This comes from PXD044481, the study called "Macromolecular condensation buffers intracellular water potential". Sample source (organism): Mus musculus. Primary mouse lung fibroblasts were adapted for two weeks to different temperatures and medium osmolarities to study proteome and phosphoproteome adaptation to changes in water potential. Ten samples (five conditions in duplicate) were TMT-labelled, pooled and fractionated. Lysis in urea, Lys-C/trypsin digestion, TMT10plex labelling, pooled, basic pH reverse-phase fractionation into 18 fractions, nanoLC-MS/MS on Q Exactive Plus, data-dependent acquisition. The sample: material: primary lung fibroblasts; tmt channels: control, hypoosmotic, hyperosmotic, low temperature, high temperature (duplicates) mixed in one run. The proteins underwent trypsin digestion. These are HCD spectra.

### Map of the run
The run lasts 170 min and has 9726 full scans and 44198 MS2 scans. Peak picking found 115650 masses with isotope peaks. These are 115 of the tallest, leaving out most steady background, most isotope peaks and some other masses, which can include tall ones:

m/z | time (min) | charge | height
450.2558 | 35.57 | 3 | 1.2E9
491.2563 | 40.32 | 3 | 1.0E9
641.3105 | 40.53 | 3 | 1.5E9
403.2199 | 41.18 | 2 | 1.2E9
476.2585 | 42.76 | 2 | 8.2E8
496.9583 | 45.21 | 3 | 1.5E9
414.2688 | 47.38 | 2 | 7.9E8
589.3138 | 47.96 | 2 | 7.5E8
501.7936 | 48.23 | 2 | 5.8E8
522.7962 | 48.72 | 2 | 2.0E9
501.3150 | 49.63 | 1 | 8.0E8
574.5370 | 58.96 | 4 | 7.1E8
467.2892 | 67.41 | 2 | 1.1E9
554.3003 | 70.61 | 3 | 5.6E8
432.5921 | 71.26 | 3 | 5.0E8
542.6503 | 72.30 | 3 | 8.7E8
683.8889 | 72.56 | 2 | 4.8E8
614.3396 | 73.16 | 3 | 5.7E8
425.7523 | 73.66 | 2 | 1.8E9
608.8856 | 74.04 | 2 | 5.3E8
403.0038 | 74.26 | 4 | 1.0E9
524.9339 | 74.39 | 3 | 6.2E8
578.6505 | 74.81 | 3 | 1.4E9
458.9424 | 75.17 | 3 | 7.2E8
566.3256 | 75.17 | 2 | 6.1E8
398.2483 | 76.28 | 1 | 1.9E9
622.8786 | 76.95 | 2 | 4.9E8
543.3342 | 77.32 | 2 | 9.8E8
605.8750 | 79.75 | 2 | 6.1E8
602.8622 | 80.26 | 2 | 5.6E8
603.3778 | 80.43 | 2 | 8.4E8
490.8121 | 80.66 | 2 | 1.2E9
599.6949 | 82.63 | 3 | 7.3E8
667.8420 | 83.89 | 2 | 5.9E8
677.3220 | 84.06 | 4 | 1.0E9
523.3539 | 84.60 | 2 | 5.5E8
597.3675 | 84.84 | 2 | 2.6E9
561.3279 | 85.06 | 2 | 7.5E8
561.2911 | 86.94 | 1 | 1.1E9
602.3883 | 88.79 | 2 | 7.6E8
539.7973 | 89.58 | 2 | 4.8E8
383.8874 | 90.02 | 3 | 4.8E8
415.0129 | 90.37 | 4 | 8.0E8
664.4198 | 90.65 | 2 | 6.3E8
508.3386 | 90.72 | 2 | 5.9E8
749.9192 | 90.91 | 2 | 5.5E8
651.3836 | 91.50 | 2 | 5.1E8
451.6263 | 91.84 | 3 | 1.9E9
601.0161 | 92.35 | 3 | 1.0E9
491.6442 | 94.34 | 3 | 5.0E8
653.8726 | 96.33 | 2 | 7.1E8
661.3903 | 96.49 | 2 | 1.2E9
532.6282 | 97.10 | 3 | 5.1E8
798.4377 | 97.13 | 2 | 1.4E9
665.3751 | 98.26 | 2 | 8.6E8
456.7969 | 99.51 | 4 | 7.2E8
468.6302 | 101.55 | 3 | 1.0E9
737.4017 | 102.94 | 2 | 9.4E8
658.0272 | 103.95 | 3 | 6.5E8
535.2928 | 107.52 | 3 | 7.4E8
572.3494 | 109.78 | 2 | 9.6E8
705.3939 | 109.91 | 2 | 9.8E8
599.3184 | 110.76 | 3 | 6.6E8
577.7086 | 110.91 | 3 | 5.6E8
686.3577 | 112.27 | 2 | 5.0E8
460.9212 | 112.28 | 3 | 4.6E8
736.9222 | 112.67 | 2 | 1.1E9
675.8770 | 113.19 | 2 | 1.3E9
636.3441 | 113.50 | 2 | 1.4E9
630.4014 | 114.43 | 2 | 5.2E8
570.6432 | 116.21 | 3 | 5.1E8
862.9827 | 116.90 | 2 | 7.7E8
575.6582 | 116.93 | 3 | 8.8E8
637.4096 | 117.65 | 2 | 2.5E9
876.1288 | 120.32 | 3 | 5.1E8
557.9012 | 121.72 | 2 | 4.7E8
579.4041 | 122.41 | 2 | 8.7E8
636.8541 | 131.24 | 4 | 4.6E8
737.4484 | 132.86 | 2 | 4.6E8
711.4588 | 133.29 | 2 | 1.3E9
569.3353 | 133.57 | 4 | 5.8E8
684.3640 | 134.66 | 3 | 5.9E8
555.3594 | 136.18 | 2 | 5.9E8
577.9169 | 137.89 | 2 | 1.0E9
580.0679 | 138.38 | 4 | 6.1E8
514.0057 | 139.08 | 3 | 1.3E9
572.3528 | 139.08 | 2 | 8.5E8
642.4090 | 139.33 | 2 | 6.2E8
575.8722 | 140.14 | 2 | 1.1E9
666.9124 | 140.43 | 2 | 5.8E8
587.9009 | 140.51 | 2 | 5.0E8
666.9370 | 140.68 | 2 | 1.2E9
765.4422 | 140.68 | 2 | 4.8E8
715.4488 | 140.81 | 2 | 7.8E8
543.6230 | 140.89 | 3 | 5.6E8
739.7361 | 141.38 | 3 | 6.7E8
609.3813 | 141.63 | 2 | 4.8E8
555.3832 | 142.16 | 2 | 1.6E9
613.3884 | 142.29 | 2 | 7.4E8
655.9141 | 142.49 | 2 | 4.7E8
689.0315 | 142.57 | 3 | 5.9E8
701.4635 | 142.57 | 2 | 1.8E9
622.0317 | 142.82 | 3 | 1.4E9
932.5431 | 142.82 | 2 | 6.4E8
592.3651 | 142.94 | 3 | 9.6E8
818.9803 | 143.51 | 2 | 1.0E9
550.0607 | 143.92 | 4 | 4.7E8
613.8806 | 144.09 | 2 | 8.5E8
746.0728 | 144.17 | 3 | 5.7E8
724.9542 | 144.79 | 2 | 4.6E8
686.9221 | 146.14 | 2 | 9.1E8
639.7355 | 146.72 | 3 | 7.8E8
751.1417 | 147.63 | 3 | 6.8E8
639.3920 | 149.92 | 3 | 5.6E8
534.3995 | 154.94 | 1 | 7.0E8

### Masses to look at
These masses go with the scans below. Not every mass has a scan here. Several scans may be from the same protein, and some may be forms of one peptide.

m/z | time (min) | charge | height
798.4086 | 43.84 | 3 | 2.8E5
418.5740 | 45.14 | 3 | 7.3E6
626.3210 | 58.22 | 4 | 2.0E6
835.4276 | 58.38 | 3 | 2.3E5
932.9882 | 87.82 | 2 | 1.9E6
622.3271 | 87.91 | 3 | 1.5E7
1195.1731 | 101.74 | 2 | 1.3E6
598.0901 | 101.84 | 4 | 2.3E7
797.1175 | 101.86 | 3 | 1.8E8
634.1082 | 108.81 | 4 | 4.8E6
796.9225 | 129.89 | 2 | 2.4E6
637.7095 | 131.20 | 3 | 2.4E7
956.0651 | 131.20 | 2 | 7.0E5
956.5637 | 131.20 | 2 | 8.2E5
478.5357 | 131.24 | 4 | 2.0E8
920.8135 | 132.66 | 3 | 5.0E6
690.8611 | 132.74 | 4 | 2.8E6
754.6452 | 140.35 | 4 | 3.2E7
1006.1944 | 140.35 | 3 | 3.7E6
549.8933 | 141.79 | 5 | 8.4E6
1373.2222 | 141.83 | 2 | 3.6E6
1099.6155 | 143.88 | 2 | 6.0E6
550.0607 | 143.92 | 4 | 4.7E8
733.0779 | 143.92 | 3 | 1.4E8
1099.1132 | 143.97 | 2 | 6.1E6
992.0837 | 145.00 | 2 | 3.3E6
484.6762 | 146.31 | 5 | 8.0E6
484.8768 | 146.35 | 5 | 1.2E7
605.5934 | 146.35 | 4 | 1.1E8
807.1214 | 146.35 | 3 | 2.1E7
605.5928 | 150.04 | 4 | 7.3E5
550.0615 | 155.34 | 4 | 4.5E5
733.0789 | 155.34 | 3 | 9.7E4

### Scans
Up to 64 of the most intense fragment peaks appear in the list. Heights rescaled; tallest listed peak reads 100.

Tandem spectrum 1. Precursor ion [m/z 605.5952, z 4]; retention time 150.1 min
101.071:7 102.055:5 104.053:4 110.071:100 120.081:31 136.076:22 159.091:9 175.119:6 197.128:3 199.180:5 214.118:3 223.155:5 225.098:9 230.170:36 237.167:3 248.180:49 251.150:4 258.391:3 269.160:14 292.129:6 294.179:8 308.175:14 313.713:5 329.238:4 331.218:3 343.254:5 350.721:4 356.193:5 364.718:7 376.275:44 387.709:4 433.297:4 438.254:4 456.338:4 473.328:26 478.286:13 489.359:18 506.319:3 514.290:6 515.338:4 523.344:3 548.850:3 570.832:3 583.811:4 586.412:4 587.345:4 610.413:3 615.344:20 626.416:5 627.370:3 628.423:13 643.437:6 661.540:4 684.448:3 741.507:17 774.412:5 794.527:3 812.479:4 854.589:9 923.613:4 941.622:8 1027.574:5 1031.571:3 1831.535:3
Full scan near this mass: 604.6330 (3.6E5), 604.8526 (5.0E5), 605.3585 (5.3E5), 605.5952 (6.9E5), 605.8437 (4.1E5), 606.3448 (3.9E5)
Assigned peaks:
- 376.275: y1 +K[TMT6plex]
- 489.359: y2 +L
- 626.416: y3 +H
- 313.713: y3²⁺
- 812.479: y5 +GE
- 1027.574: y8 +SGA
- 514.290: y8²⁺
- 570.832: y9²⁺ +L
- 627.370: y10²⁺ +L
- 331.218: b1 +[TMT6plex]-T
- 478.286: b2 +F
- 615.344: b3 +H
- 308.175: b3²⁺
- 364.718: b4²⁺ +I
- 438.254: b5²⁺ +F
- 583.811: b7²⁺ +YQ
- 587.345: a3
- 223.155: int HI-CO
- 251.150: int HI
- 292.129: int YQ
- 101.071: immonium Q
- 102.055: immonium E
- 110.071: immonium H
- 120.081: immonium F
- 136.076: immonium Y
- 230.170: whole tag
Best hit: [TMT6plex]-TFHIFYQLLSGAGEHLK[TMT6plex]
Confidence in the match: 99%

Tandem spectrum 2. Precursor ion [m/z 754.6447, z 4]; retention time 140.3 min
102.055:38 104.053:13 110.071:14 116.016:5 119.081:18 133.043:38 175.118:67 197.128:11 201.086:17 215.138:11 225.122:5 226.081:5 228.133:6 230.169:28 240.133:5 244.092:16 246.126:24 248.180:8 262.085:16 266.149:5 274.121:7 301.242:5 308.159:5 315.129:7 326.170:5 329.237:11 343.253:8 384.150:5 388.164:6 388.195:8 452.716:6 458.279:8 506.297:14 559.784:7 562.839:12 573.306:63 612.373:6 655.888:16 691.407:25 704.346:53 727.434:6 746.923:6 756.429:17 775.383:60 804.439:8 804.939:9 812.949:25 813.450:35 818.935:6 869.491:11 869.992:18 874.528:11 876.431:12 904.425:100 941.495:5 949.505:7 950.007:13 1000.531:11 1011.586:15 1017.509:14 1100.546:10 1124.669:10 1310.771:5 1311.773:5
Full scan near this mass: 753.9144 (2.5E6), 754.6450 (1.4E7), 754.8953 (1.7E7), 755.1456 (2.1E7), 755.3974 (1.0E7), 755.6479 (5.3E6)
Assigned peaks:
- 175.118: y1 +R
- 874.528: y5
- 1011.586: y6 +H
- 506.297: y6²⁺
- 1124.669: y7 +L
- 562.839: y7²⁺
- 612.373: y8²⁺ +V
- 1310.771: y9 +S
- 655.888: y9²⁺
- 691.407: y10²⁺ +A
- 812.949: y12²⁺ +NE
- 869.491: y13²⁺ +L
- 949.505: y14²⁺ +C[Carbamidomethyl]
- 329.237: b1 +[TMT6plex]-V
- 458.279: b2 +E
- 573.306: b3 +D
- 704.346: b4 +M
- 775.383: b5 +A
- 904.425: b6 +E
- 1017.509: b7 +L
- 746.923: y11-H2O²⁺
- 804.439: y12-NH3²⁺
- 1100.546: b8-H2O
- 301.242: a1
- 876.431: a6
- 197.128: int LT-H2O
- 201.086: int AE
- 215.138: int LT
- 226.081: int NE-H2O
- 228.133: int LN
- 244.092: int NE
- 246.126: int C[Carbamidomethyl]L-CO
- 262.085: int TC[Carbamidomethyl]
- 274.121: int C[Carbamidomethyl]L
- 315.129: int NEA
- 388.164: int C[Carbamidomethyl]LN
- 102.055: immonium E
- 104.053: immonium M
- 110.071: immonium H
- 133.043: immonium C(cam)
- 230.169: whole tag
- 804.939: y12-NH3²⁺ 13C
- 813.450: y12²⁺ 13C
- 869.992: y13²⁺ 13C
- 950.007: y14²⁺ 13C
- 1311.773: y9 13C
Best hit: [TMT6plex]-VEDMAELTC[Carbamidomethyl]LNEASVLHNLK[TMT6plex]DR
Confidence in the match: 99%

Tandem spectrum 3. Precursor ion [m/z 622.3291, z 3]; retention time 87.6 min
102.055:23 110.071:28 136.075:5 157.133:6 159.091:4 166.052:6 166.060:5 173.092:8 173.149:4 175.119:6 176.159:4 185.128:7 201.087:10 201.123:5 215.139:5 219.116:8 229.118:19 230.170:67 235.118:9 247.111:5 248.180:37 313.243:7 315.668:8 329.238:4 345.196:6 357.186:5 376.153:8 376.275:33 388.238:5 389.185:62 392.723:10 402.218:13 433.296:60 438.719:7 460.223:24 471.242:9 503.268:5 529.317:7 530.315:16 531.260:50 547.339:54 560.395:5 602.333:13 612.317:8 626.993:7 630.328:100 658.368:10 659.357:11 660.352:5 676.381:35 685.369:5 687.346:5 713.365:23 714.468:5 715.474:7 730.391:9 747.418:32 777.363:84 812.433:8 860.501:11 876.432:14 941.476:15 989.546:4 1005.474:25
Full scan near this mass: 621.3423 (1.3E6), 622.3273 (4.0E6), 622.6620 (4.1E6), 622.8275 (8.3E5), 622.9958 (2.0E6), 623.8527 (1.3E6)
Assigned peaks:
- 376.275: y1 +K[TMT6plex]
- 433.296: y2 +G
- 547.339: y3 +N
- 676.381: y4 +E
- 747.418: y5 +A
- 860.501: y6 +L
- 989.546: y7 +E
- 402.218: b2 +[TMT6plex]-GD
- 531.260: b3 +E
- 630.328: b4 +V
- 777.363: b5 +M[Oxidation]
- 876.432: b6 +V
- 1005.474: b7 +E
- 530.315: y3-NH3
- 658.368: y4-H2O
- 659.357: y4-NH3
- 730.391: y5-NH3
- 612.317: b4-H2O
- 713.365: b5-CH4SO
- 812.433: b6-CH4SO
- 941.476: b7-CH4SO
- 503.268: a3
- 602.333: a4
- 157.133: int LA-CO
- 173.092: int AE-CO
- 185.128: int LA
- 201.087: int AE
- 201.123: int EV-CO
- 219.116: int VM[Oxidation]-CO
- 229.118: int EV
- 247.111: int VM[Oxidation]
- 376.153: int EVM[Oxidation]
- 102.055: immonium E
- 230.170: whole tag
Best hit: [TMT6plex]-GDEVM[Oxidation]VELAENGK[TMT6plex]
Confidence in the match: 99%

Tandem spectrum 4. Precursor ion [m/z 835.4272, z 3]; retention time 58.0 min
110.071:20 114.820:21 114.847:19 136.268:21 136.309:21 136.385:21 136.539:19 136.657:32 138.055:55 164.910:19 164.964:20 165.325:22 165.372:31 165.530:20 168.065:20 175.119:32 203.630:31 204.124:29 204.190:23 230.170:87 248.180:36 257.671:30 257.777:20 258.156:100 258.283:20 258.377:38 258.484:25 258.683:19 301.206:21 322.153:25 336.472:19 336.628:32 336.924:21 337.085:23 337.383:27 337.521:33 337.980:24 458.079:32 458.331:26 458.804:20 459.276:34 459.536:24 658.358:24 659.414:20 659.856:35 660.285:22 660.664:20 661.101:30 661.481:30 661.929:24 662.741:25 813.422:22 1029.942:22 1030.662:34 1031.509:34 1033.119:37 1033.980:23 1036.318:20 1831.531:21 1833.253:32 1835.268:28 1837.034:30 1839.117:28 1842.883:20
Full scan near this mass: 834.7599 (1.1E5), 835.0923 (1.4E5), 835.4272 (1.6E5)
Assigned peaks:
- 175.119: y1 +R
- 322.153: y2 +M[Oxidation]
- 301.206: b1 +[TMT6plex]-A
- 658.358: b4 +LED
- 813.422: b10²⁺
- 258.156: y2-CH4SO
- 110.071: immonium H
- 230.170: whole tag
Best hit: [TMT6plex]-ALEDETK[TMT6plex]NHEAQIQDM[Oxidation]R at M+2
Confidence in the match: 45%

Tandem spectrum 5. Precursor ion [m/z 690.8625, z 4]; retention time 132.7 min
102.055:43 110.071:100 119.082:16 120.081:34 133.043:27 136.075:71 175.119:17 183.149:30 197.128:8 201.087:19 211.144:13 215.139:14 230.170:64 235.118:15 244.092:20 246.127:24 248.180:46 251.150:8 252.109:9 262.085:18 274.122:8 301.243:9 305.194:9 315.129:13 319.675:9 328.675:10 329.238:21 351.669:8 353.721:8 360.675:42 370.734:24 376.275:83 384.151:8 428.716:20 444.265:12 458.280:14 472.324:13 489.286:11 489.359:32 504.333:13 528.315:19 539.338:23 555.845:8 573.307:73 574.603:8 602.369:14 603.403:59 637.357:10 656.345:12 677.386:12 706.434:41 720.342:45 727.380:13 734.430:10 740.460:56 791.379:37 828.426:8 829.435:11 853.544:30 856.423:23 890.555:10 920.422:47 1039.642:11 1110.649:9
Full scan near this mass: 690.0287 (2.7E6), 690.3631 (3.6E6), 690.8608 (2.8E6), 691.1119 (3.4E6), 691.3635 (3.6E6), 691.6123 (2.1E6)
Compared with scan 2, this peptide measures about 255.13 Da lighter. The peaks in common include scan 2's b1, b2 and b3.
Assigned peaks:
- 376.275: y1 +K[TMT6plex]
- 489.359: y2 +L
- 603.403: y3 +N
- 740.460: y4 +H
- 370.734: y4²⁺
- 853.544: y5 +L
- 1039.642: y7 +SV
- 555.845: y8²⁺ +A
- 677.386: y10²⁺ +NE
- 329.238: b1 +[TMT6plex]-V
- 458.280: b2 +E
- 573.307: b3 +D
- 720.342: b4 +M[Oxidation]
- 791.379: b5 +A
- 920.422: b6 +E
- 656.345: b4-CH4SO
- 727.380: b5-CH4SO
- 856.423: b6-CH4SO
- 301.243: a1
- 197.128: int LT-H2O
- 201.087: int AE
- 215.139: int LT
- 244.092: int NE
- 246.127: int C[Carbamidomethyl]L-CO
- 251.150: int LH
- 252.109: int HN
- 262.085: int TC[Carbamidomethyl]
- 274.122: int C[Carbamidomethyl]L
- 315.129: int NEA
- 102.055: immonium E
- 110.071: immonium H
- 133.043: immonium C(cam)
- 230.170: whole tag
Best hit: [TMT6plex]-VEDM[Oxidation]AELTC[Carbamidomethyl]LNEASVLHNLK[TMT6plex]
Confidence in the match: 99%

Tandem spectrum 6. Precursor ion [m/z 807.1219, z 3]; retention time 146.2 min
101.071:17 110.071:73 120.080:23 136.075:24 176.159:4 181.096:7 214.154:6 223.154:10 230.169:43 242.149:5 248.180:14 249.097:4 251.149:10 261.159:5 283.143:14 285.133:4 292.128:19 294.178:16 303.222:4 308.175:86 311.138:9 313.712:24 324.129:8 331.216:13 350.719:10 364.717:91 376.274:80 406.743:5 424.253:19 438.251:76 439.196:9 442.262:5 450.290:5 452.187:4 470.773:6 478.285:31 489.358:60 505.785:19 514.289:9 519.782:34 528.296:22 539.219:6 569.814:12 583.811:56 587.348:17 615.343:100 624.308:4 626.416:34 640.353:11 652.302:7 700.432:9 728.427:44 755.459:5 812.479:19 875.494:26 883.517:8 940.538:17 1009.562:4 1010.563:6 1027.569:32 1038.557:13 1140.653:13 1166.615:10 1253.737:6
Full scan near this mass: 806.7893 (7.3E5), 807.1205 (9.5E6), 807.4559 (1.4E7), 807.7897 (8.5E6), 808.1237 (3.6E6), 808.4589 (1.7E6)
The same neutral mass as scan 1, in a different charge state, but 4 min earlier. Shared peaks include that scan's b7²⁺, y1, y2, y3, y3²⁺, y5, y8 and y8²⁺.
Assigned peaks:
- 376.274: y1 +K[TMT6plex]
- 489.358: y2 +L
- 626.416: y3 +H
- 313.712: y3²⁺
- 755.459: y4 +E
- 812.479: y5 +G
- 406.743: y5²⁺
- 883.517: y6 +A
- 442.262: y6²⁺
- 940.538: y7 +G
- 470.773: y7²⁺
- 1027.569: y8 +S
- 514.289: y8²⁺
- 1140.653: y9 +L
- 1253.737: y10 +L
- 331.216: b1 +[TMT6plex]-T
- 478.285: b2 +F
- 615.343: b3 +H
- 308.175: b3²⁺
- 728.427: b4 +I
- 364.717: b4²⁺
- 875.494: b5 +F
- 438.251: b5²⁺
- 1038.557: b6 +Y
- 519.782: b6²⁺
- 1166.615: b7 +Q
- 583.811: b7²⁺
- 640.353: b8²⁺ +L
- 1009.562: y8-H2O
- 303.222: a1
- 450.290: a2
- 587.348: a3
- 700.432: a4
- 1010.563: a6
- 214.154: int QL-CO
- 223.154: int HI-CO
- 242.149: int QL
- 251.149: int HI
- 261.159: int IF
- 283.143: int FY-CO
- 285.133: int FH
- 292.128: int YQ
- 311.138: int FY
- 324.129: int GEH
- 439.196: int FYQ
- 101.071: immonium Q
- 110.071: immonium H
- 120.080: immonium F
- 136.075: immonium Y
- 230.169: whole tag
Best hit: [TMT6plex]-TFHIFYQLLSGAGEHLK[TMT6plex]
Confidence in the match: 99%

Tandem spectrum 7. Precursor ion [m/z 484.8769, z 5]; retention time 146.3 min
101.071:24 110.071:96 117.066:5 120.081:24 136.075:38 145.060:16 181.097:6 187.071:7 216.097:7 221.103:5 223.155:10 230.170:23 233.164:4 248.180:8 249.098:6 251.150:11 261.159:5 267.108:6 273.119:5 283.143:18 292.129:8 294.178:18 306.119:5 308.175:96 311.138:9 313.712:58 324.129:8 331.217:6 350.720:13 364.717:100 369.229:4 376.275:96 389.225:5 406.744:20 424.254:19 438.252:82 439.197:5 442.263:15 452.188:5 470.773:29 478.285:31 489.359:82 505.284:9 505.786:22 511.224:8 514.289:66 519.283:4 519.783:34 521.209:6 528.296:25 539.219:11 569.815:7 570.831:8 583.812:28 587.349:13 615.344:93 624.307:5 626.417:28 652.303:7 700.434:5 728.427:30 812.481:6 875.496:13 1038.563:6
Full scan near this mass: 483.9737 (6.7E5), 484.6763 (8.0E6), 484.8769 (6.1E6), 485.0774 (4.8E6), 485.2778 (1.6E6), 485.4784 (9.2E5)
Assigned peaks:
- 376.275: y1 +K[TMT6plex]
- 489.359: y2 +L
- 626.417: y3 +H
- 313.712: y3²⁺
- 812.481: y5 +GE
- 406.744: y5²⁺
- 442.263: y6²⁺ +A
- 470.773: y7²⁺ +G
- 514.289: y8²⁺ +S
- 570.831: y9²⁺ +L
- 331.217: b1 +[TMT6plex]-T
- 478.285: b2 +F
- 615.344: b3 +H
- 308.175: b3²⁺
- 728.427: b4 +I
- 364.717: b4²⁺
- 875.496: b5 +F
- 438.252: b5²⁺
- 1038.563: b6 +Y
- 519.783: b6²⁺
- 583.812: b7²⁺ +Q
- 369.229: y4-H2O²⁺
- 505.284: y8-H2O²⁺
- 587.349: a3
- 700.434: a4
- 117.066: int SG-CO
- 145.060: int SG
- 187.071: int GE
- 216.097: int SGA
- 223.155: int HI-CO
- 233.164: int IF-CO
- 249.098: int EH-H2O
- 251.150: int HI
- 261.159: int IF
- 267.108: int EH
- 273.119: int SGAG
- 283.143: int FY-CO
- 292.129: int YQ
- 306.119: int GEH-H2O
- 311.138: int FY
- 324.129: int GEH
- 439.197: int FYQ
- 101.071: immonium Q
- 110.071: immonium H
- 120.081: immonium F
- 136.075: immonium Y
- 230.170: whole tag
- 505.786: y8-H2O²⁺ 13C
Best hit: [TMT6plex]-TFHIFYQLLSGAGEHLK[TMT6plex] at M+1
Confidence in the match: 99%

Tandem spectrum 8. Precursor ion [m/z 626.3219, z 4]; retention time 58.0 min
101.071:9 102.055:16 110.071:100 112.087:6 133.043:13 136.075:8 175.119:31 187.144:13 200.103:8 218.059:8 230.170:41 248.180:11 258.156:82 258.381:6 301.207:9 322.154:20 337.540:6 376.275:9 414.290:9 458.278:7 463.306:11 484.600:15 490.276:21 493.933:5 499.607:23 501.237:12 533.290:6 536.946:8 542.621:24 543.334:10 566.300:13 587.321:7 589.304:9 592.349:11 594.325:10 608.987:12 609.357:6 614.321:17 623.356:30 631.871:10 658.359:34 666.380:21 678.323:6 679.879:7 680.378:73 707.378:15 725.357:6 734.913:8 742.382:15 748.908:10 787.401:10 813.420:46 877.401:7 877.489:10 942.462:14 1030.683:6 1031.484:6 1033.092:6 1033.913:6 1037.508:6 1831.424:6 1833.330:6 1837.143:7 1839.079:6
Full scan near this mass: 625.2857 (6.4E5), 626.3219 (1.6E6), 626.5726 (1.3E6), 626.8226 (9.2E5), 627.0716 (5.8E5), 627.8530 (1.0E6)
Assigned peaks:
- 175.119: y1 +R
- 322.154: y2 +M[Oxidation]
- 678.323: y5 +IQD
- 301.207: b1 +[TMT6plex]-A
- 414.290: b2 +L
- 543.334: b3 +E
- 658.359: b4 +D
- 787.401: b5 +E
- 623.356: b7²⁺ +TK[TMT6plex]
- 680.378: b8²⁺ +N
- 748.908: b9²⁺ +H
- 499.607: b9³⁺
- 542.621: b10³⁺ +E
- 566.300: b11³⁺ +A
- 608.987: b12³⁺ +Q
- 258.156: y2-CH4SO
- 501.237: y4-CH4SO
- 614.321: y5-CH4SO
- 742.382: y6-CH4SO
- 813.420: y7-CH4SO
- 942.462: y8-CH4SO
- 200.103: int AQ
- 101.071: immonium Q
- 102.055: immonium E
- 110.071: immonium H
- 112.087: immonium R-NH3
- 230.170: whole tag
Best hit: [TMT6plex]-ALEDETK[TMT6plex]NHEAQIQDM[Oxidation]R
Confidence in the match: 99%

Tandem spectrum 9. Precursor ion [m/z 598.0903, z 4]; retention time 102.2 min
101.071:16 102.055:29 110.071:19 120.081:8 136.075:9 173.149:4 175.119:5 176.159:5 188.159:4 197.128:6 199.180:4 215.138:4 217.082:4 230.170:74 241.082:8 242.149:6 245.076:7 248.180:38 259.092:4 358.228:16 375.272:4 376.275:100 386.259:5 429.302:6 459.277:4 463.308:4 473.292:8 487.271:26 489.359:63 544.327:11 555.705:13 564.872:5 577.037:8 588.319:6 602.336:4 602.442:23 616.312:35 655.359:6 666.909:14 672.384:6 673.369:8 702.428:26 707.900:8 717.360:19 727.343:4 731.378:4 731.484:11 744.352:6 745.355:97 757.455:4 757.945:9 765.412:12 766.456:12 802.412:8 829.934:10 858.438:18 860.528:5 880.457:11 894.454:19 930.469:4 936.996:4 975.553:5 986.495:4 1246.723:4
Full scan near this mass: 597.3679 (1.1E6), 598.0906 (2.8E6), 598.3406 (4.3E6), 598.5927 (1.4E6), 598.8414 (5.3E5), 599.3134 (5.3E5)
Assigned peaks:
- 376.275: y1 +K[TMT6plex]
- 489.359: y2 +L
- 602.442: y3 +L
- 731.484: y4 +E
- 860.528: y5 +E
- 975.553: y6 +D
- 666.909: y7²⁺ +K[TMT6plex]
- 702.428: y8²⁺ +A
- 766.456: y9²⁺ +Q
- 358.228: b1 +[TMT6plex]-Q
- 487.271: b2 +E
- 616.312: b3 +E
- 745.355: b4 +E
- 858.438: b5 +L
- 986.495: b6 +Q
- 707.900: b8²⁺ +AK[TMT6plex]
- 765.412: b9²⁺ +D
- 829.934: b10²⁺ +E
- 894.454: b11²⁺ +E
- 757.455: y9-H2O²⁺
- 757.945: y9-NH3²⁺
- 727.343: b4-H2O
- 459.277: a2
- 588.319: a3
- 717.360: a4
- 217.082: int DE-CO
- 241.082: int EE-H2O
- 242.149: int LQ
- 245.076: int DE
- 259.092: int EE
- 429.302: int AK[TMT6plex]
- 473.292: int K[TMT6plex]D
- 544.327: int AK[TMT6plex]D
- 602.336: int K[TMT6plex]DE
- 672.384: int QAK[TMT6plex]D
- 673.369: int AK[TMT6plex]DE
- 731.378: int K[TMT6plex]DEE
- 101.071: immonium Q
- 102.055: immonium E
- 230.170: whole tag
Best hit: [TMT6plex]-QEEELQAK[TMT6plex]DEELLK[TMT6plex]
Confidence in the match: 99%

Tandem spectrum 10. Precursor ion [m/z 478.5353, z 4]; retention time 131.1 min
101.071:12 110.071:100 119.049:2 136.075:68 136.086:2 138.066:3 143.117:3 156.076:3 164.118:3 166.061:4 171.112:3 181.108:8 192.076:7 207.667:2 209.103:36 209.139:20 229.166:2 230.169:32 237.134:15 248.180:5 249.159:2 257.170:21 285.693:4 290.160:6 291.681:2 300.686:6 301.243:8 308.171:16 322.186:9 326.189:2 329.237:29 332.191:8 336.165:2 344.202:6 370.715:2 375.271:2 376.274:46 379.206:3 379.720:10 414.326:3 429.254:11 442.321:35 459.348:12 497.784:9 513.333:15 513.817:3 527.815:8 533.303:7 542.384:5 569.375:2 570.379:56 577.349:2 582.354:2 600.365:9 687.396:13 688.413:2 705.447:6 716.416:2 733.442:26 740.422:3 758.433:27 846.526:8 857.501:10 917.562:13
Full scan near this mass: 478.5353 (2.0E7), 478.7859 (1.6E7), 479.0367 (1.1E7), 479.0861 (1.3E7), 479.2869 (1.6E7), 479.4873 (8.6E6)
Assigned peaks:
- 376.274: y1 +K[TMT6plex]
- 513.333: y2 +H
- 257.170: y2²⁺
- 600.365: y3 +S
- 300.686: y3²⁺
- 687.396: y4 +S
- 344.202: y4²⁺
- 758.433: y5 +A
- 379.720: y5²⁺
- 857.501: y6 +V
- 429.254: y6²⁺
- 497.784: y7²⁺ +H
- 332.191: y7³⁺
- 533.303: y8²⁺ +A
- 329.237: b1 +[TMT6plex]-V
- 442.321: b2 +I
- 570.379: b3 +Q
- 733.442: b4 +Y
- 846.526: b5 +L
- 917.562: b6 +A
- 527.815: b7²⁺ +H
- 577.349: b8²⁺ +V
- 582.354: y3-H2O
- 291.681: y3-H2O²⁺
- 740.422: y5-H2O
- 370.715: y5-H2O²⁺
- 716.416: b4-NH3
- 301.243: a1
- 414.326: a2
- 542.384: a3
- 705.447: a4
- 143.117: int VA-CO
- 171.112: int VA
- 181.108: int AH-CO
- 209.103: int AH
- 209.139: int HV-CO
- 237.134: int HV
- 308.171: int AHV
- 322.186: int LAH
- 379.206: int AHVA
- 101.071: immonium Q
- 110.071: immonium H
- 136.075: immonium Y
- 230.169: whole tag
Best hit: [TMT6plex]-VIQYLAHVASSHK[TMT6plex]
Confidence in the match: 99%

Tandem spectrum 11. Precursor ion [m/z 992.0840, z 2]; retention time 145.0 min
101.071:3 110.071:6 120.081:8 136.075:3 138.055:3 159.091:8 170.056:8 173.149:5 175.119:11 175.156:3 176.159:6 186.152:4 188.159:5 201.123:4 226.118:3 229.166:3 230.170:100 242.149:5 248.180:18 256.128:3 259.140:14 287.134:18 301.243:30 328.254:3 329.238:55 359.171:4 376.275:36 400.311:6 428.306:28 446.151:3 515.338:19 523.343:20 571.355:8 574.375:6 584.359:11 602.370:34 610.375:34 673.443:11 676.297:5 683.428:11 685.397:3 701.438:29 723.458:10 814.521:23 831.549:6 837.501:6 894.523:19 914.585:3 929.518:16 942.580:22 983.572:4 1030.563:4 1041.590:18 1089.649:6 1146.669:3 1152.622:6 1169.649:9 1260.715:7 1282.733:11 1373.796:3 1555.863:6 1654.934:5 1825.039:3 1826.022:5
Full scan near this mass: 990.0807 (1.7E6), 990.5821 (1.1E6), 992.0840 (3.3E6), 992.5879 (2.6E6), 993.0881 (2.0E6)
Assigned peaks:
- 376.275: y1 +K[TMT6plex]
- 523.343: y2 +F
- 610.375: y3 +S
- 723.458: y4 +I
- 837.501: y5 +N
- 894.523: y6 +G
- 1041.590: y7 +F
- 1169.649: y8 +Q
- 1282.733: y9 +L
- 1555.863: y12 +SSV
- 1654.934: y13 +V
- 329.238: b1 +[TMT6plex]-V
- 428.306: b2 +V
- 515.338: b3 +S
- 602.370: b4 +S
- 701.438: b5 +V
- 814.521: b6 +L
- 942.580: b7 +Q
- 1089.649: b8 +F
- 1146.669: b9 +G
- 1260.715: b10 +N
- 1373.796: b11 +I
- 1152.622: y8-NH3
- 584.359: b4-H2O
- 683.428: b5-H2O
- 301.243: a1
- 400.311: a2
- 574.375: a4
- 673.443: a5
- 914.585: a7
- 983.572: p-NH3²⁺
- 201.123: int IS
- 242.149: int LQ
- 101.071: immonium Q
- 120.081: immonium F
- 230.170: whole tag
Best hit: [TMT6plex]-VVSSVLQFGNISFK[TMT6plex]
Confidence in the match: 99%

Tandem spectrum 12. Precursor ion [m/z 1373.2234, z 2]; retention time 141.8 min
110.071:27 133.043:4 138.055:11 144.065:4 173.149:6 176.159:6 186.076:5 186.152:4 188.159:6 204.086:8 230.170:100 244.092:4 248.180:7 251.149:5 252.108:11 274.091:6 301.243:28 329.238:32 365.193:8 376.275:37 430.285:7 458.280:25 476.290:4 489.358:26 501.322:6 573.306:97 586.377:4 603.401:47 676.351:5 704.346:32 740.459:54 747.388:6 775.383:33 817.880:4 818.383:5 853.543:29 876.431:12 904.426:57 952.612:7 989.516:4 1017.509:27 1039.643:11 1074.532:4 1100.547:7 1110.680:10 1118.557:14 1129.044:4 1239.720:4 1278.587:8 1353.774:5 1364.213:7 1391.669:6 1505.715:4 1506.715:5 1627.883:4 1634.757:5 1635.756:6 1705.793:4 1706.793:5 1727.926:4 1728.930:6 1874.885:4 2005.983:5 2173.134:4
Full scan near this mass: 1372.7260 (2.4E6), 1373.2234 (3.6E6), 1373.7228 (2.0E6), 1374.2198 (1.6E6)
Assigned peaks:
- 376.275: y1 +K[TMT6plex]
- 489.358: y2 +L
- 603.401: y3 +N
- 740.459: y4 +H
- 853.543: y5 +L
- 952.612: y6 +V
- 1039.643: y7 +S
- 1110.680: y8 +A
- 1239.720: y9 +E
- 1353.774: y10 +N
- 1727.926: y13 +TC[Carbamidomethyl]L
- 329.238: b1 +[TMT6plex]-V
- 458.280: b2 +E
- 573.306: b3 +D
- 704.346: b4 +M
- 775.383: b5 +A
- 904.426: b6 +E
- 1017.509: b7 +L
- 1118.557: b8 +T
- 1278.587: b9 +C[Carbamidomethyl]
- 1391.669: b10 +L
- 1505.715: b11 +N
- 1634.757: b12 +E
- 1705.793: b13 +A
- 586.377: y3-NH3
- 1100.547: b8-H2O
- 301.243: a1
- 430.285: a2
- 676.351: a4
- 747.388: a5
- 876.431: a6
- 989.516: a7
- 1364.213: p-NH3²⁺
- 244.092: int NE
- 251.149: int LH
- 252.108: int HN
- 365.193: int LHN
- 110.071: immonium H
- 133.043: immonium C(cam)
- 230.170: whole tag
- 1506.715: b11 13C
- 1635.756: b12 13C
- 1706.793: b13 13C
- 1728.930: y13 13C
Best hit: [TMT6plex]-VEDMAELTC[Carbamidomethyl]LNEASVLHNLK[TMT6plex] at M+1
Confidence in the match: 99%

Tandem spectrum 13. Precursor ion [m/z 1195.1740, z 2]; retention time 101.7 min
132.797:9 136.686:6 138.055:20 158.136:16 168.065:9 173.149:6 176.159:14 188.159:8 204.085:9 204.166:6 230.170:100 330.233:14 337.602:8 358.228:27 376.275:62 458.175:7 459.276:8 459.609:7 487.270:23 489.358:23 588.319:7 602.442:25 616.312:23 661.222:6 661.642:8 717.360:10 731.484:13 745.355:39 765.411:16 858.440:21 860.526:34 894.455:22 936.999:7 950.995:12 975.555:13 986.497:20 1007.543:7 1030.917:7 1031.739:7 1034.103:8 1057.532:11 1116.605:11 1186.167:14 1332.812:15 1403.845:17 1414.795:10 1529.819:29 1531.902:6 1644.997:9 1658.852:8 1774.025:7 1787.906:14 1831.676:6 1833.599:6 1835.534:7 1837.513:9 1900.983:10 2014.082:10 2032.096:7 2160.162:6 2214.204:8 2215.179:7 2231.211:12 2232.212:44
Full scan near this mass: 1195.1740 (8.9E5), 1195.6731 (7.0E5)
Same neutral mass as scan 9, in a different charge state and at about the same time. Recurring here: scan 9's b9²⁺, b11²⁺, y1, y2, y3, y4, y5 and y6.
Assigned peaks:
- 376.275: y1 +K[TMT6plex]
- 489.358: y2 +L
- 602.442: y3 +L
- 731.484: y4 +E
- 860.526: y5 +E
- 975.555: y6 +D
- 1332.812: y7 +K[TMT6plex]
- 1403.845: y8 +A
- 1531.902: y9 +Q
- 1644.997: y10 +L
- 1774.025: y11 +E
- 358.228: b1 +[TMT6plex]-Q
- 487.270: b2 +E
- 616.312: b3 +E
- 745.355: b4 +E
- 858.440: b5 +L
- 986.497: b6 +Q
- 1057.532: b7 +A
- 1414.795: b8 +K[TMT6plex]
- 1529.819: b9 +D
- 765.411: b9²⁺
- 1658.852: b10 +E
- 1787.906: b11 +E
- 894.455: b11²⁺
- 1900.983: b12 +L
- 950.995: b12²⁺
- 2014.082: b13 +L
- 1007.543: b13²⁺
- 330.233: a1
- 459.276: a2
- 588.319: a3
- 717.360: a4
- 1186.167: p-H2O²⁺
- 230.170: whole tag
Best hit: [TMT6plex]-QEEELQAK[TMT6plex]DEELLK[TMT6plex]
Confidence in the match: 99%

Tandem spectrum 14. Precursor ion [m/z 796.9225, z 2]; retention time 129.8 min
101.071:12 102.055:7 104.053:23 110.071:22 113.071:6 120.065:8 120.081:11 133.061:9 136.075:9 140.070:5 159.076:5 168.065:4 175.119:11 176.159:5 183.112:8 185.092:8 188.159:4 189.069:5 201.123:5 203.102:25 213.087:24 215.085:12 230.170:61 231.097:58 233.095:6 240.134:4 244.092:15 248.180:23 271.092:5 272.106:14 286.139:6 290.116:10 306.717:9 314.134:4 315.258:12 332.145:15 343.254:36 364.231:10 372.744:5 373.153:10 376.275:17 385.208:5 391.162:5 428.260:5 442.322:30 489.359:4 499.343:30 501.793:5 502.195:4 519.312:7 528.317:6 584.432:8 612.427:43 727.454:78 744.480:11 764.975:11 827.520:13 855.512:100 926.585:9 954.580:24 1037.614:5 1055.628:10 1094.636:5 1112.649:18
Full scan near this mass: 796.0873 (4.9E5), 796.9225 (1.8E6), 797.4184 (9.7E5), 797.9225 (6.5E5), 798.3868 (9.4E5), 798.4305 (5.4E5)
Assigned peaks:
- 120.065: y1 +T
- 343.254: b1 +[TMT6plex]-I
- 442.322: b2 +V
- 499.343: b3 +G
- 612.427: b4 +L
- 727.454: b5 +D
- 855.512: b6 +Q
- 954.580: b7 +V
- 1055.628: b8 +T
- 1112.649: b9 +G
- 102.055: y1-H2O
- 231.097: y2-H2O
- 332.145: y3-H2O
- 1037.614: b8-H2O
- 1094.636: b9-H2O
- 315.258: a1
- 584.432: a4
- 827.520: a6
- 926.585: a7
- 159.076: int TG
- 183.112: int VT-H2O
- 189.069: int GM
- 201.123: int VT
- 215.085: int MT-H2O
- 233.095: int MT
- 244.092: int DQ
- 272.106: int TGM-H2O
- 286.139: int GLD
- 290.116: int TGM
- 385.208: int VGLD
- 391.162: int TGMT
- 101.071: immonium Q
- 104.053: immonium M
- 230.170: whole tag
Best hit: [TMT6plex]-IVGLDQVTGMTET
Confidence in the match: 99%

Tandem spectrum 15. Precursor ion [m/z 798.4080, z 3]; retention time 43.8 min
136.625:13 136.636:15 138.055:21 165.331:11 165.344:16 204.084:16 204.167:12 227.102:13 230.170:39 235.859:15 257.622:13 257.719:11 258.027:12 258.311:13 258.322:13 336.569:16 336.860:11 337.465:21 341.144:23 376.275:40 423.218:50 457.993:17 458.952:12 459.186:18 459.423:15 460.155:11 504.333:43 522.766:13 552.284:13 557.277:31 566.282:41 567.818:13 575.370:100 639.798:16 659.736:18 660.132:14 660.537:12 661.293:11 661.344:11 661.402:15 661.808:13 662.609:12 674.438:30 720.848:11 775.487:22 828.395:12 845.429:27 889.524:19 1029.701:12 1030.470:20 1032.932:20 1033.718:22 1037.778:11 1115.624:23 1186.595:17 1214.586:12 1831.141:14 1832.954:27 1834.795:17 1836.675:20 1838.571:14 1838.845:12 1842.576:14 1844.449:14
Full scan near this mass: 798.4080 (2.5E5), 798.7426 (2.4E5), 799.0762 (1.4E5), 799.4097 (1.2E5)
Assigned peaks:
- 376.275: y1 +K[TMT6plex]
- 504.333: y2 +Q
- 575.370: y3 +A
- 674.438: y4 +V
- 775.487: y5 +T
- 889.524: y6 +N
- 1115.624: y8 +PE
- 845.429: b5
- 423.218: b5²⁺
- 522.766: b7²⁺ +QA
- 566.282: b8²⁺ +S
- 639.798: b9²⁺ +M[Oxidation]
- 557.277: b8-H2O²⁺
- 1214.586: b9-CH4SO
- 341.144: int PEN
- 459.186: int NTDQ
- 230.170: whole tag
Best hit: [TMT6plex]-ERNTDQASM[Oxidation]PENTVAQK[TMT6plex]
Confidence in the match: 99%

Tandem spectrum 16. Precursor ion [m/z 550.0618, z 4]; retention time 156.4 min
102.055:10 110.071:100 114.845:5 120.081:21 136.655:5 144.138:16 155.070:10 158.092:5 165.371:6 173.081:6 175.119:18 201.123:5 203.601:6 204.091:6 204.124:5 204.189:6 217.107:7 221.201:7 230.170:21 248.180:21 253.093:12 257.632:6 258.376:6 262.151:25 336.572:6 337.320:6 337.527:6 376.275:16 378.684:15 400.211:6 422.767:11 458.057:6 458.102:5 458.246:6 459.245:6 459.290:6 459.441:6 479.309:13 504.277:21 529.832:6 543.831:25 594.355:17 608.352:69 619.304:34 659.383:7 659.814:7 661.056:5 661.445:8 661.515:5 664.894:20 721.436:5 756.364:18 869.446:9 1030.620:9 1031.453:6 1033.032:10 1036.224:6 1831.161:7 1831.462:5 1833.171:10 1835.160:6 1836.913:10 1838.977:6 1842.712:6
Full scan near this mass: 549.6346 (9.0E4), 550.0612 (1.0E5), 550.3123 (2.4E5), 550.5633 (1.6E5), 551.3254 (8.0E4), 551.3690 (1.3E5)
Assigned peaks:
- 175.119: y1 +R
- 262.151: y2 +S
- 504.277: y4 +LE
- 619.304: y5 +D
- 756.364: y6 +H
- 378.684: y6²⁺
- 869.446: y7 +L
- 422.767: b3²⁺ +[TMT6plex]-K[TMT6plex]QE
- 479.309: b4²⁺ +L
- 543.831: b5²⁺ +E
- 608.352: b6²⁺ +E
- 664.894: b7²⁺ +I
- 721.436: b8²⁺ +L
- 158.092: y1-NH3
- 253.093: int HD
- 102.055: immonium E
- 110.071: immonium H
- 230.170: whole tag
Best hit: [TMT6plex]-K[TMT6plex]QELEEILHDLESR
Confidence in the match: 99%

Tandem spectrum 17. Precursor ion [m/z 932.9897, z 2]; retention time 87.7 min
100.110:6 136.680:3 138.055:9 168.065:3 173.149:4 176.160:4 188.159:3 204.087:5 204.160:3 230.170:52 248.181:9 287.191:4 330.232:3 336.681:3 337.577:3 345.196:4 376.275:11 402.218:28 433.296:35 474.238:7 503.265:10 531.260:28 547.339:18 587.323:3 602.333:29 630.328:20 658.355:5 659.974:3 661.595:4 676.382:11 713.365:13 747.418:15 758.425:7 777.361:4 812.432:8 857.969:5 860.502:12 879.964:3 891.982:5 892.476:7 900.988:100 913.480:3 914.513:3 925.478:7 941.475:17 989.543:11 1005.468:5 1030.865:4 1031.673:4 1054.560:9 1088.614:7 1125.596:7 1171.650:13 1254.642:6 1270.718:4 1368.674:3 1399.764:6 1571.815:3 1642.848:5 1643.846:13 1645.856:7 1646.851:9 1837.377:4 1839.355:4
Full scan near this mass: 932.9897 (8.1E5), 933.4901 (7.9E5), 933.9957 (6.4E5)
Same neutral mass as scan 3, at another charge and at about the same time. The peaks in common include that scan's b7, y1, y2, y3, y4, y5, y6 and y7.
Assigned peaks:
- 376.275: y1 +K[TMT6plex]
- 433.296: y2 +G
- 547.339: y3 +N
- 676.382: y4 +E
- 747.418: y5 +A
- 860.502: y6 +L
- 989.543: y7 +E
- 1088.614: y8 +V
- 287.191: b1 +[TMT6plex]-G
- 402.218: b2 +D
- 531.260: b3 +E
- 630.328: b4 +V
- 777.361: b5 +M[Oxidation]
- 1005.468: b7 +VE
- 1171.650: y9-CH4SO
- 1270.718: y10-CH4SO
- 1399.764: y11-CH4SO
- 713.365: b5-CH4SO
- 812.432: b6-CH4SO
- 941.475: b7-CH4SO
- 1054.560: b8-CH4SO
- 1125.596: b9-CH4SO
- 1254.642: b10-CH4SO
- 1368.674: b11-CH4SO
- 503.265: a3
- 602.333: a4
- 900.988: p-CH4SO²⁺
- 230.170: whole tag
Best hit: [TMT6plex]-GDEVM[Oxidation]VELAENGK[TMT6plex]
Confidence in the match: 99%

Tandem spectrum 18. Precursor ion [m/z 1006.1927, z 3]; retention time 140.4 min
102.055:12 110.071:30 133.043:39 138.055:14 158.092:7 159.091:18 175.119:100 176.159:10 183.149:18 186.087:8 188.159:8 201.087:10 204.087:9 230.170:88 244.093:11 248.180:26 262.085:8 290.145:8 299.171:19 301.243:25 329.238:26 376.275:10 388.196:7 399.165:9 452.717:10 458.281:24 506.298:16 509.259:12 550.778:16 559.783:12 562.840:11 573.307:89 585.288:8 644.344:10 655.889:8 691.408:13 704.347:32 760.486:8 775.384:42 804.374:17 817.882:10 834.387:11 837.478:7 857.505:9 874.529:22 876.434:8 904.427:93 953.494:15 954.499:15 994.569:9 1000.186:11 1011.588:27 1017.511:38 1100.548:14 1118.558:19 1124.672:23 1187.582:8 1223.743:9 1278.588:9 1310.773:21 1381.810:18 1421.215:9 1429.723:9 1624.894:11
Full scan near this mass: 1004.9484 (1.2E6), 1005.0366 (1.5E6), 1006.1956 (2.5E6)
Assigned peaks:
- 175.119: y1 +R
- 290.145: y2 +D
- 760.486: y4 +LK[TMT6plex]
- 874.529: y5 +N
- 1011.588: y6 +H
- 506.298: y6²⁺
- 1124.672: y7 +L
- 562.840: y7²⁺
- 1223.743: y8 +V
- 1310.773: y9 +S
- 655.889: y9²⁺
- 1381.810: y10 +A
- 691.408: y10²⁺
- 1624.894: y12 +NE
- 329.238: b1 +[TMT6plex]-V
- 458.281: b2 +E
- 573.307: b3 +D
- 704.347: b4 +M
- 775.384: b5 +A
- 904.427: b6 +E
- 1017.511: b7 +L
- 1118.558: b8 +T
- 1278.588: b9 +C[Carbamidomethyl]
- 1421.215: b21²⁺
- 158.092: y1-NH3
- 857.505: y5-NH3
- 994.569: y6-NH3
- 1100.548: b8-H2O
- 301.243: a1
- 876.434: a6
- 1000.186: p-NH3³⁺
- 201.087: int AE
- 244.093: int NE
- 262.085: int TC[Carbamidomethyl]
- 102.055: immonium E
- 110.071: immonium H
- 133.043: immonium C(cam)
- 230.170: whole tag
Best hit: [TMT6plex]-VEDMAELTC[Carbamidomethyl]LNEASVLHNLK[TMT6plex]DR at M+1
Confidence in the match: 99%

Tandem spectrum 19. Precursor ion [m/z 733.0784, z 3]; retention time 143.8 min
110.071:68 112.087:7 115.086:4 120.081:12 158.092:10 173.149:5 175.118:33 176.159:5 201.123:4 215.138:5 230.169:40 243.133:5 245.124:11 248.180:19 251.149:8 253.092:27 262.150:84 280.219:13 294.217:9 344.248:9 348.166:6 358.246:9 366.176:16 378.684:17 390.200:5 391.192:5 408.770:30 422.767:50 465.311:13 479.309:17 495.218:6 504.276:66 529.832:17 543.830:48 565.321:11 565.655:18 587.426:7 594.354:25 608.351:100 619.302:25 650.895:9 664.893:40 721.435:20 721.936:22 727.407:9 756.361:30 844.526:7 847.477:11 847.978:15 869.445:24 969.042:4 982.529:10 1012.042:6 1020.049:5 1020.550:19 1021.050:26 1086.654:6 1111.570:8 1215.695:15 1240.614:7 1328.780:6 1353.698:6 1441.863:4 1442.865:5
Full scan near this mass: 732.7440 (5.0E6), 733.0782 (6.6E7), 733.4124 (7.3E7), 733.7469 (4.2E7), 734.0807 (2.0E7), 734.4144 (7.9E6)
Same neutral mass as scan 16, in a different charge state, but 13 min earlier. Recurring here: scan 16's b8²⁺, y1, y2, y4, y5, y6, y6²⁺ and y7.
Assigned peaks:
- 175.118: y1 +R
- 262.150: y2 +S
- 391.192: y3 +E
- 504.276: y4 +L
- 619.302: y5 +D
- 756.361: y6 +H
- 378.684: y6²⁺
- 869.445: y7 +L
- 982.529: y8 +I
- 1111.570: y9 +E
- 1240.614: y10 +E
- 1353.698: y11 +L
- 587.426: b1 +[TMT6plex]-K[TMT6plex]
- 294.217: b1²⁺
- 358.246: b2²⁺ +Q
- 844.526: b3 +E
- 422.767: b3²⁺
- 479.309: b4²⁺ +L
- 1086.654: b5 +E
- 543.830: b5²⁺
- 1215.695: b6 +E
- 608.351: b6²⁺
- 1328.780: b7 +I
- 664.893: b7²⁺
- 1441.863: b8 +L
- 721.435: b8²⁺
- 847.477: b10²⁺ +HD
- 158.092: y1-NH3
- 245.124: y2-NH3
- 727.407: p-NH3³⁺
- 215.138: int EL-CO
- 243.133: int EL
- 251.149: int LH
- 253.092: int HD
- 366.176: int LHD
- 495.218: int HDLE
- 110.071: immonium H
- 112.087: immonium R-NH3
- 230.169: whole tag
- 721.936: b8²⁺ 13C
- 847.978: b10²⁺ 13C
- 1442.865: b8 13C
Best hit: [TMT6plex]-K[TMT6plex]QELEEILHDLESR
Confidence in the match: 99%

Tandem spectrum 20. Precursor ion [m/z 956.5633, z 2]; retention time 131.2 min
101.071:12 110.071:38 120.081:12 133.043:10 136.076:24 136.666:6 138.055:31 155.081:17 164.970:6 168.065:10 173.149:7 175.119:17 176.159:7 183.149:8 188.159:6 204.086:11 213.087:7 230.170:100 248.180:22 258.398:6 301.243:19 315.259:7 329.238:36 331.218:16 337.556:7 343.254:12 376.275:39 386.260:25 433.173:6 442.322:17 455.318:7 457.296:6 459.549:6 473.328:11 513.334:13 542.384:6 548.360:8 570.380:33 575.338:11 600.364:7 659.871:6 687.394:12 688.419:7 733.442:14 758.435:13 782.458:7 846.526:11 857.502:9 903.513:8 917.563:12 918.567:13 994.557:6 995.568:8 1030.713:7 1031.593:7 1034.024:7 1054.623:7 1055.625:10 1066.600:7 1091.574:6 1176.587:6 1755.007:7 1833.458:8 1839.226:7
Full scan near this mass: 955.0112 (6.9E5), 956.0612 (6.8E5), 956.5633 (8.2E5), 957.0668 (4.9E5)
Assigned peaks:
- 376.275: y1 +K[TMT6plex]
- 513.334: y2 +H
- 600.364: y3 +S
- 687.394: y4 +S
- 758.435: y5 +A
- 857.502: y6 +V
- 994.557: y7 +H
- 329.238: b1 +[TMT6plex]-V
- 442.322: b2 +I
- 570.380: b3 +Q
- 733.442: b4 +Y
- 846.526: b5 +L
- 917.563: b6 +A
- 1054.623: b7 +H
- 301.243: a1
- 542.384: a3
- 101.071: immonium Q
- 110.071: immonium H
- 136.076: immonium Y
- 230.170: whole tag
- 918.567: b6 13C
- 995.568: y7 13C
- 1055.625: b7 13C
Best hit: [TMT6plex]-VIQYLAHVASSHK[TMT6plex] at M+1
Confidence in the match: 99%

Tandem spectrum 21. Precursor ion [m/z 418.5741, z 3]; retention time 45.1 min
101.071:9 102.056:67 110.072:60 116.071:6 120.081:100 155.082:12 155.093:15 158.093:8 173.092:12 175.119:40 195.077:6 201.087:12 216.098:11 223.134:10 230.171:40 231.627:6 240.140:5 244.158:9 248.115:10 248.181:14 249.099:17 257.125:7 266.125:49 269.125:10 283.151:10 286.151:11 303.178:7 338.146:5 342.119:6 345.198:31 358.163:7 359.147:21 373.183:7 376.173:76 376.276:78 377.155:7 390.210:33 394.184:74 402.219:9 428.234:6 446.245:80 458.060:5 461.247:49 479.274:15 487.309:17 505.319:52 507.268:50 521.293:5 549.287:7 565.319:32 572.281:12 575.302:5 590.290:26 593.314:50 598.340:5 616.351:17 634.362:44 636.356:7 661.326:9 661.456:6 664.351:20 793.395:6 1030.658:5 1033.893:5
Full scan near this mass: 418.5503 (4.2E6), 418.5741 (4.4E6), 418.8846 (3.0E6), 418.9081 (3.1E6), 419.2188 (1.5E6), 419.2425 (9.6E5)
Assigned peaks:
- 376.276: y1 +K[TMT6plex]
- 505.319: y2 +E
- 634.362: y3 +E
- 266.125: b2 +HQ
- 394.184: b3 +Q
- 507.268: b4 +L
- 487.309: y2-H2O
- 244.158: y2-H2O²⁺
- 616.351: y3-H2O
- 248.115: b2-H2O
- 249.099: b2-NH3
- 376.173: b3-H2O
- 377.155: b3-NH3
- 479.274: a4
- 101.071: immonium Q
- 102.056: immonium E
- 110.072: immonium H
- 230.171: whole tag
Best hit: HQQLLEEK[TMT6plex]
Confidence in the match: 99%

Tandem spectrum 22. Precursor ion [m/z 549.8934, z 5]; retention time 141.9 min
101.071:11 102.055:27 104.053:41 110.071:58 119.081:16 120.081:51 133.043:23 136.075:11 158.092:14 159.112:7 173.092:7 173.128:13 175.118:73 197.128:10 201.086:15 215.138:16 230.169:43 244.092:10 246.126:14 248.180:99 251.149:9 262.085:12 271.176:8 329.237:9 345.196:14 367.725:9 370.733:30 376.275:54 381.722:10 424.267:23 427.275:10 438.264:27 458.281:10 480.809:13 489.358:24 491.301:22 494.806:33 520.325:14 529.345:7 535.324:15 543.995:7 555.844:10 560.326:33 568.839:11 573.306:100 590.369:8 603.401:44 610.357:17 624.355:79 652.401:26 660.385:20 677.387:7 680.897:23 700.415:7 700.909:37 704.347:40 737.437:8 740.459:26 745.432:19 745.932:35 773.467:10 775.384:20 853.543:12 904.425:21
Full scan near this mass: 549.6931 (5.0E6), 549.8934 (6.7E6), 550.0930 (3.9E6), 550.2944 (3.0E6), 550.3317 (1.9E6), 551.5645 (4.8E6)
Assigned peaks:
- 376.275: y1 +K[TMT6plex]
- 489.358: y2 +L
- 603.401: y3 +N
- 740.459: y4 +H
- 370.733: y4²⁺
- 853.543: y5 +L
- 427.275: y5²⁺
- 520.325: y7²⁺ +SV
- 555.844: y8²⁺ +A
- 677.387: y10²⁺ +NE
- 329.237: b1 +[TMT6plex]-V
- 458.281: b2 +E
- 573.306: b3 +D
- 704.347: b4 +M
- 775.384: b5 +A
- 904.425: b6 +E
- 102.055: immonium E
- 104.053: immonium M
- 110.071: immonium H
- 133.043: immonium C(cam)
- 230.169: whole tag
Best hit: [TMT6plex]-VEDMAELTC[Carbamidomethyl]LNEASVLHNLK[TMT6plex] at M+1
Confidence in the match: 99%

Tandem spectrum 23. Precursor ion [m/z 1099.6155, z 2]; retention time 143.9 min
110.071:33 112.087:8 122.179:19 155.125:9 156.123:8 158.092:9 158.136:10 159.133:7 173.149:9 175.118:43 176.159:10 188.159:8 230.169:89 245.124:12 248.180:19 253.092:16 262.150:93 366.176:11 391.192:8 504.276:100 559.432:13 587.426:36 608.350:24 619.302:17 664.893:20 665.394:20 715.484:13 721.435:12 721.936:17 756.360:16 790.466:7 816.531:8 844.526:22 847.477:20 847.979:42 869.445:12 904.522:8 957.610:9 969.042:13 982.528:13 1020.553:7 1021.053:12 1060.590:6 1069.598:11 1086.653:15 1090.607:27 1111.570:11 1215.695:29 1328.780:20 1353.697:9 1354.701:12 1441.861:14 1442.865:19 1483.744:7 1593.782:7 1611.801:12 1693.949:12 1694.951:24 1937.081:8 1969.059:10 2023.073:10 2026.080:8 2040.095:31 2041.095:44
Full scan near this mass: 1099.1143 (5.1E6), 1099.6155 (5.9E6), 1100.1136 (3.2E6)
Assigned peaks:
- 175.118: y1 +R
- 262.150: y2 +S
- 391.192: y3 +E
- 504.276: y4 +L
- 619.302: y5 +D
- 756.360: y6 +H
- 869.445: y7 +L
- 982.528: y8 +I
- 1111.570: y9 +E
- 1353.697: y11 +LE
- 587.426: b1 +[TMT6plex]-K[TMT6plex]
- 715.484: b2 +Q
- 844.526: b3 +E
- 957.610: b4 +L
- 1086.653: b5 +E
- 1215.695: b6 +E
- 1328.780: b7 +I
- 664.893: b7²⁺
- 1441.861: b8 +L
- 721.435: b8²⁺
- 1693.949: b10 +HD
- 847.477: b10²⁺
- 158.092: y1-NH3
- 245.124: y2-NH3
- 1593.782: y13-NH3
- 559.432: a1
- 816.531: a3
- 1090.607: p-NH3²⁺
- 253.092: int HD
- 366.176: int LHD
- 110.071: immonium H
- 112.087: immonium R-NH3
- 230.169: whole tag
- 665.394: b7²⁺ 13C
- 721.936: b8²⁺ 13C
- 847.979: b10²⁺ 13C
- 1354.701: y11 13C
- 1442.865: b8 13C
- 1694.951: b10 13C
Best hit: [TMT6plex]-K[TMT6plex]QELEEILHDLESR at M+1
Confidence in the match: 99%

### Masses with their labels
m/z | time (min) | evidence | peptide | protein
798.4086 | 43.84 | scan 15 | [TMT6plex]-ERNTDQASM[Oxidation]PENTVAQK[TMT6plex] | Myh10
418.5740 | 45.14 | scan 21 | HQQLLEEK[TMT6plex] | Myh10
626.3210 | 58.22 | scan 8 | [TMT6plex]-ALEDETK[TMT6plex]NHEAQIQDM[Oxidation]R | Myh10
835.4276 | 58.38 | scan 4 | [TMT6plex]-ALEDETK[TMT6plex]NHEAQIQDM[Oxidation]R at M+2 (only a guess) | Myh10, if the peptide is right
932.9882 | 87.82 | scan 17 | [TMT6plex]-GDEVM[Oxidation]VELAENGK[TMT6plex] | Myh10
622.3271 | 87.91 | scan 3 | [TMT6plex]-GDEVM[Oxidation]VELAENGK[TMT6plex] | Myh10
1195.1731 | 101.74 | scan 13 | [TMT6plex]-QEEELQAK[TMT6plex]DEELLK[TMT6plex] | Myh10
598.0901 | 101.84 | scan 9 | [TMT6plex]-QEEELQAK[TMT6plex]DEELLK[TMT6plex] | Myh10
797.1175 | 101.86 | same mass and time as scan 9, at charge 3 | [TMT6plex]-QEEELQAK[TMT6plex]DEELLK[TMT6plex] | Myh10
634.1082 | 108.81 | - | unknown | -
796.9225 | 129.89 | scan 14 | [TMT6plex]-IVGLDQVTGMTET | Myh10
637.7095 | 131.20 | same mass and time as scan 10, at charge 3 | [TMT6plex]-VIQYLAHVASSHK[TMT6plex] | Myh10 (or a close relative)
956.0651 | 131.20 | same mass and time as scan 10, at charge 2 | [TMT6plex]-VIQYLAHVASSHK[TMT6plex] | Myh10 (or a close relative)
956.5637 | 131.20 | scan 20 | [TMT6plex]-VIQYLAHVASSHK[TMT6plex] at M+1 | Myh10 (or a close relative)
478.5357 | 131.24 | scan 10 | [TMT6plex]-VIQYLAHVASSHK[TMT6plex] | Myh10 (or a close relative)
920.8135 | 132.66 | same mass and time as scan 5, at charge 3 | [TMT6plex]-VEDM[Oxidation]AELTC[Carbamidomethyl]LNEASVLHNLK[TMT6plex] | Myh10 (or a close relative)
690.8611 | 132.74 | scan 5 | [TMT6plex]-VEDM[Oxidation]AELTC[Carbamidomethyl]LNEASVLHNLK[TMT6plex] | Myh10 (or a close relative)
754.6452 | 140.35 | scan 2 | [TMT6plex]-VEDMAELTC[Carbamidomethyl]LNEASVLHNLK[TMT6plex]DR | Myh10
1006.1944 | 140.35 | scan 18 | [TMT6plex]-VEDMAELTC[Carbamidomethyl]LNEASVLHNLK[TMT6plex]DR at M+1 | Myh10
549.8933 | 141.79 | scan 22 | [TMT6plex]-VEDMAELTC[Carbamidomethyl]LNEASVLHNLK[TMT6plex] at M+1 | Myh10 (or a close relative)
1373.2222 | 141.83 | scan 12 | [TMT6plex]-VEDMAELTC[Carbamidomethyl]LNEASVLHNLK[TMT6plex] at M+1 | Myh10 (or a close relative)
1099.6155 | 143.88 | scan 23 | [TMT6plex]-K[TMT6plex]QELEEILHDLESR at M+1 | Myh10
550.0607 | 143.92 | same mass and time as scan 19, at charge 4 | [TMT6plex]-K[TMT6plex]QELEEILHDLESR | Myh10
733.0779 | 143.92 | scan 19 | [TMT6plex]-K[TMT6plex]QELEEILHDLESR | Myh10
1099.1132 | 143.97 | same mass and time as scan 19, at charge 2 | [TMT6plex]-K[TMT6plex]QELEEILHDLESR | Myh10
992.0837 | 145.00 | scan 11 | [TMT6plex]-VVSSVLQFGNISFK[TMT6plex] | Myh10
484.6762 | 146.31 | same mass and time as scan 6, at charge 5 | [TMT6plex]-TFHIFYQLLSGAGEHLK[TMT6plex] | Myh10
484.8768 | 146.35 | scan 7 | [TMT6plex]-TFHIFYQLLSGAGEHLK[TMT6plex] at M+1 | Myh10
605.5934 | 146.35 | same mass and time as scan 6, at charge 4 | [TMT6plex]-TFHIFYQLLSGAGEHLK[TMT6plex] | Myh10
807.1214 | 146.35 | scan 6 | [TMT6plex]-TFHIFYQLLSGAGEHLK[TMT6plex] | Myh10
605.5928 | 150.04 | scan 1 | [TMT6plex]-TFHIFYQLLSGAGEHLK[TMT6plex] | Myh10
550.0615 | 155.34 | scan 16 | [TMT6plex]-K[TMT6plex]QELEEILHDLESR | Myh10
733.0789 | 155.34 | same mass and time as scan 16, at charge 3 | [TMT6plex]-K[TMT6plex]QELEEILHDLESR | Myh10

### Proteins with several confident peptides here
- Scans 1, 2, 3, 5, 6, 7, 8, 9, 10, 11, 12, 13, 14, 15, 16, 17, 18, 19, 20, 21, 22 and 23: 12 peptides of Myosin-10 (Myh10, Q61879). These scans cover residues 55-67, 87-108, 191-203, 280-296, 349-362, 364-380, 625-637, 850-863, 882-889, 917-930 and 1182-1198 of its 1976 residues. 2 of the peptides could also come from a close relative. Scan 4 may belong here too.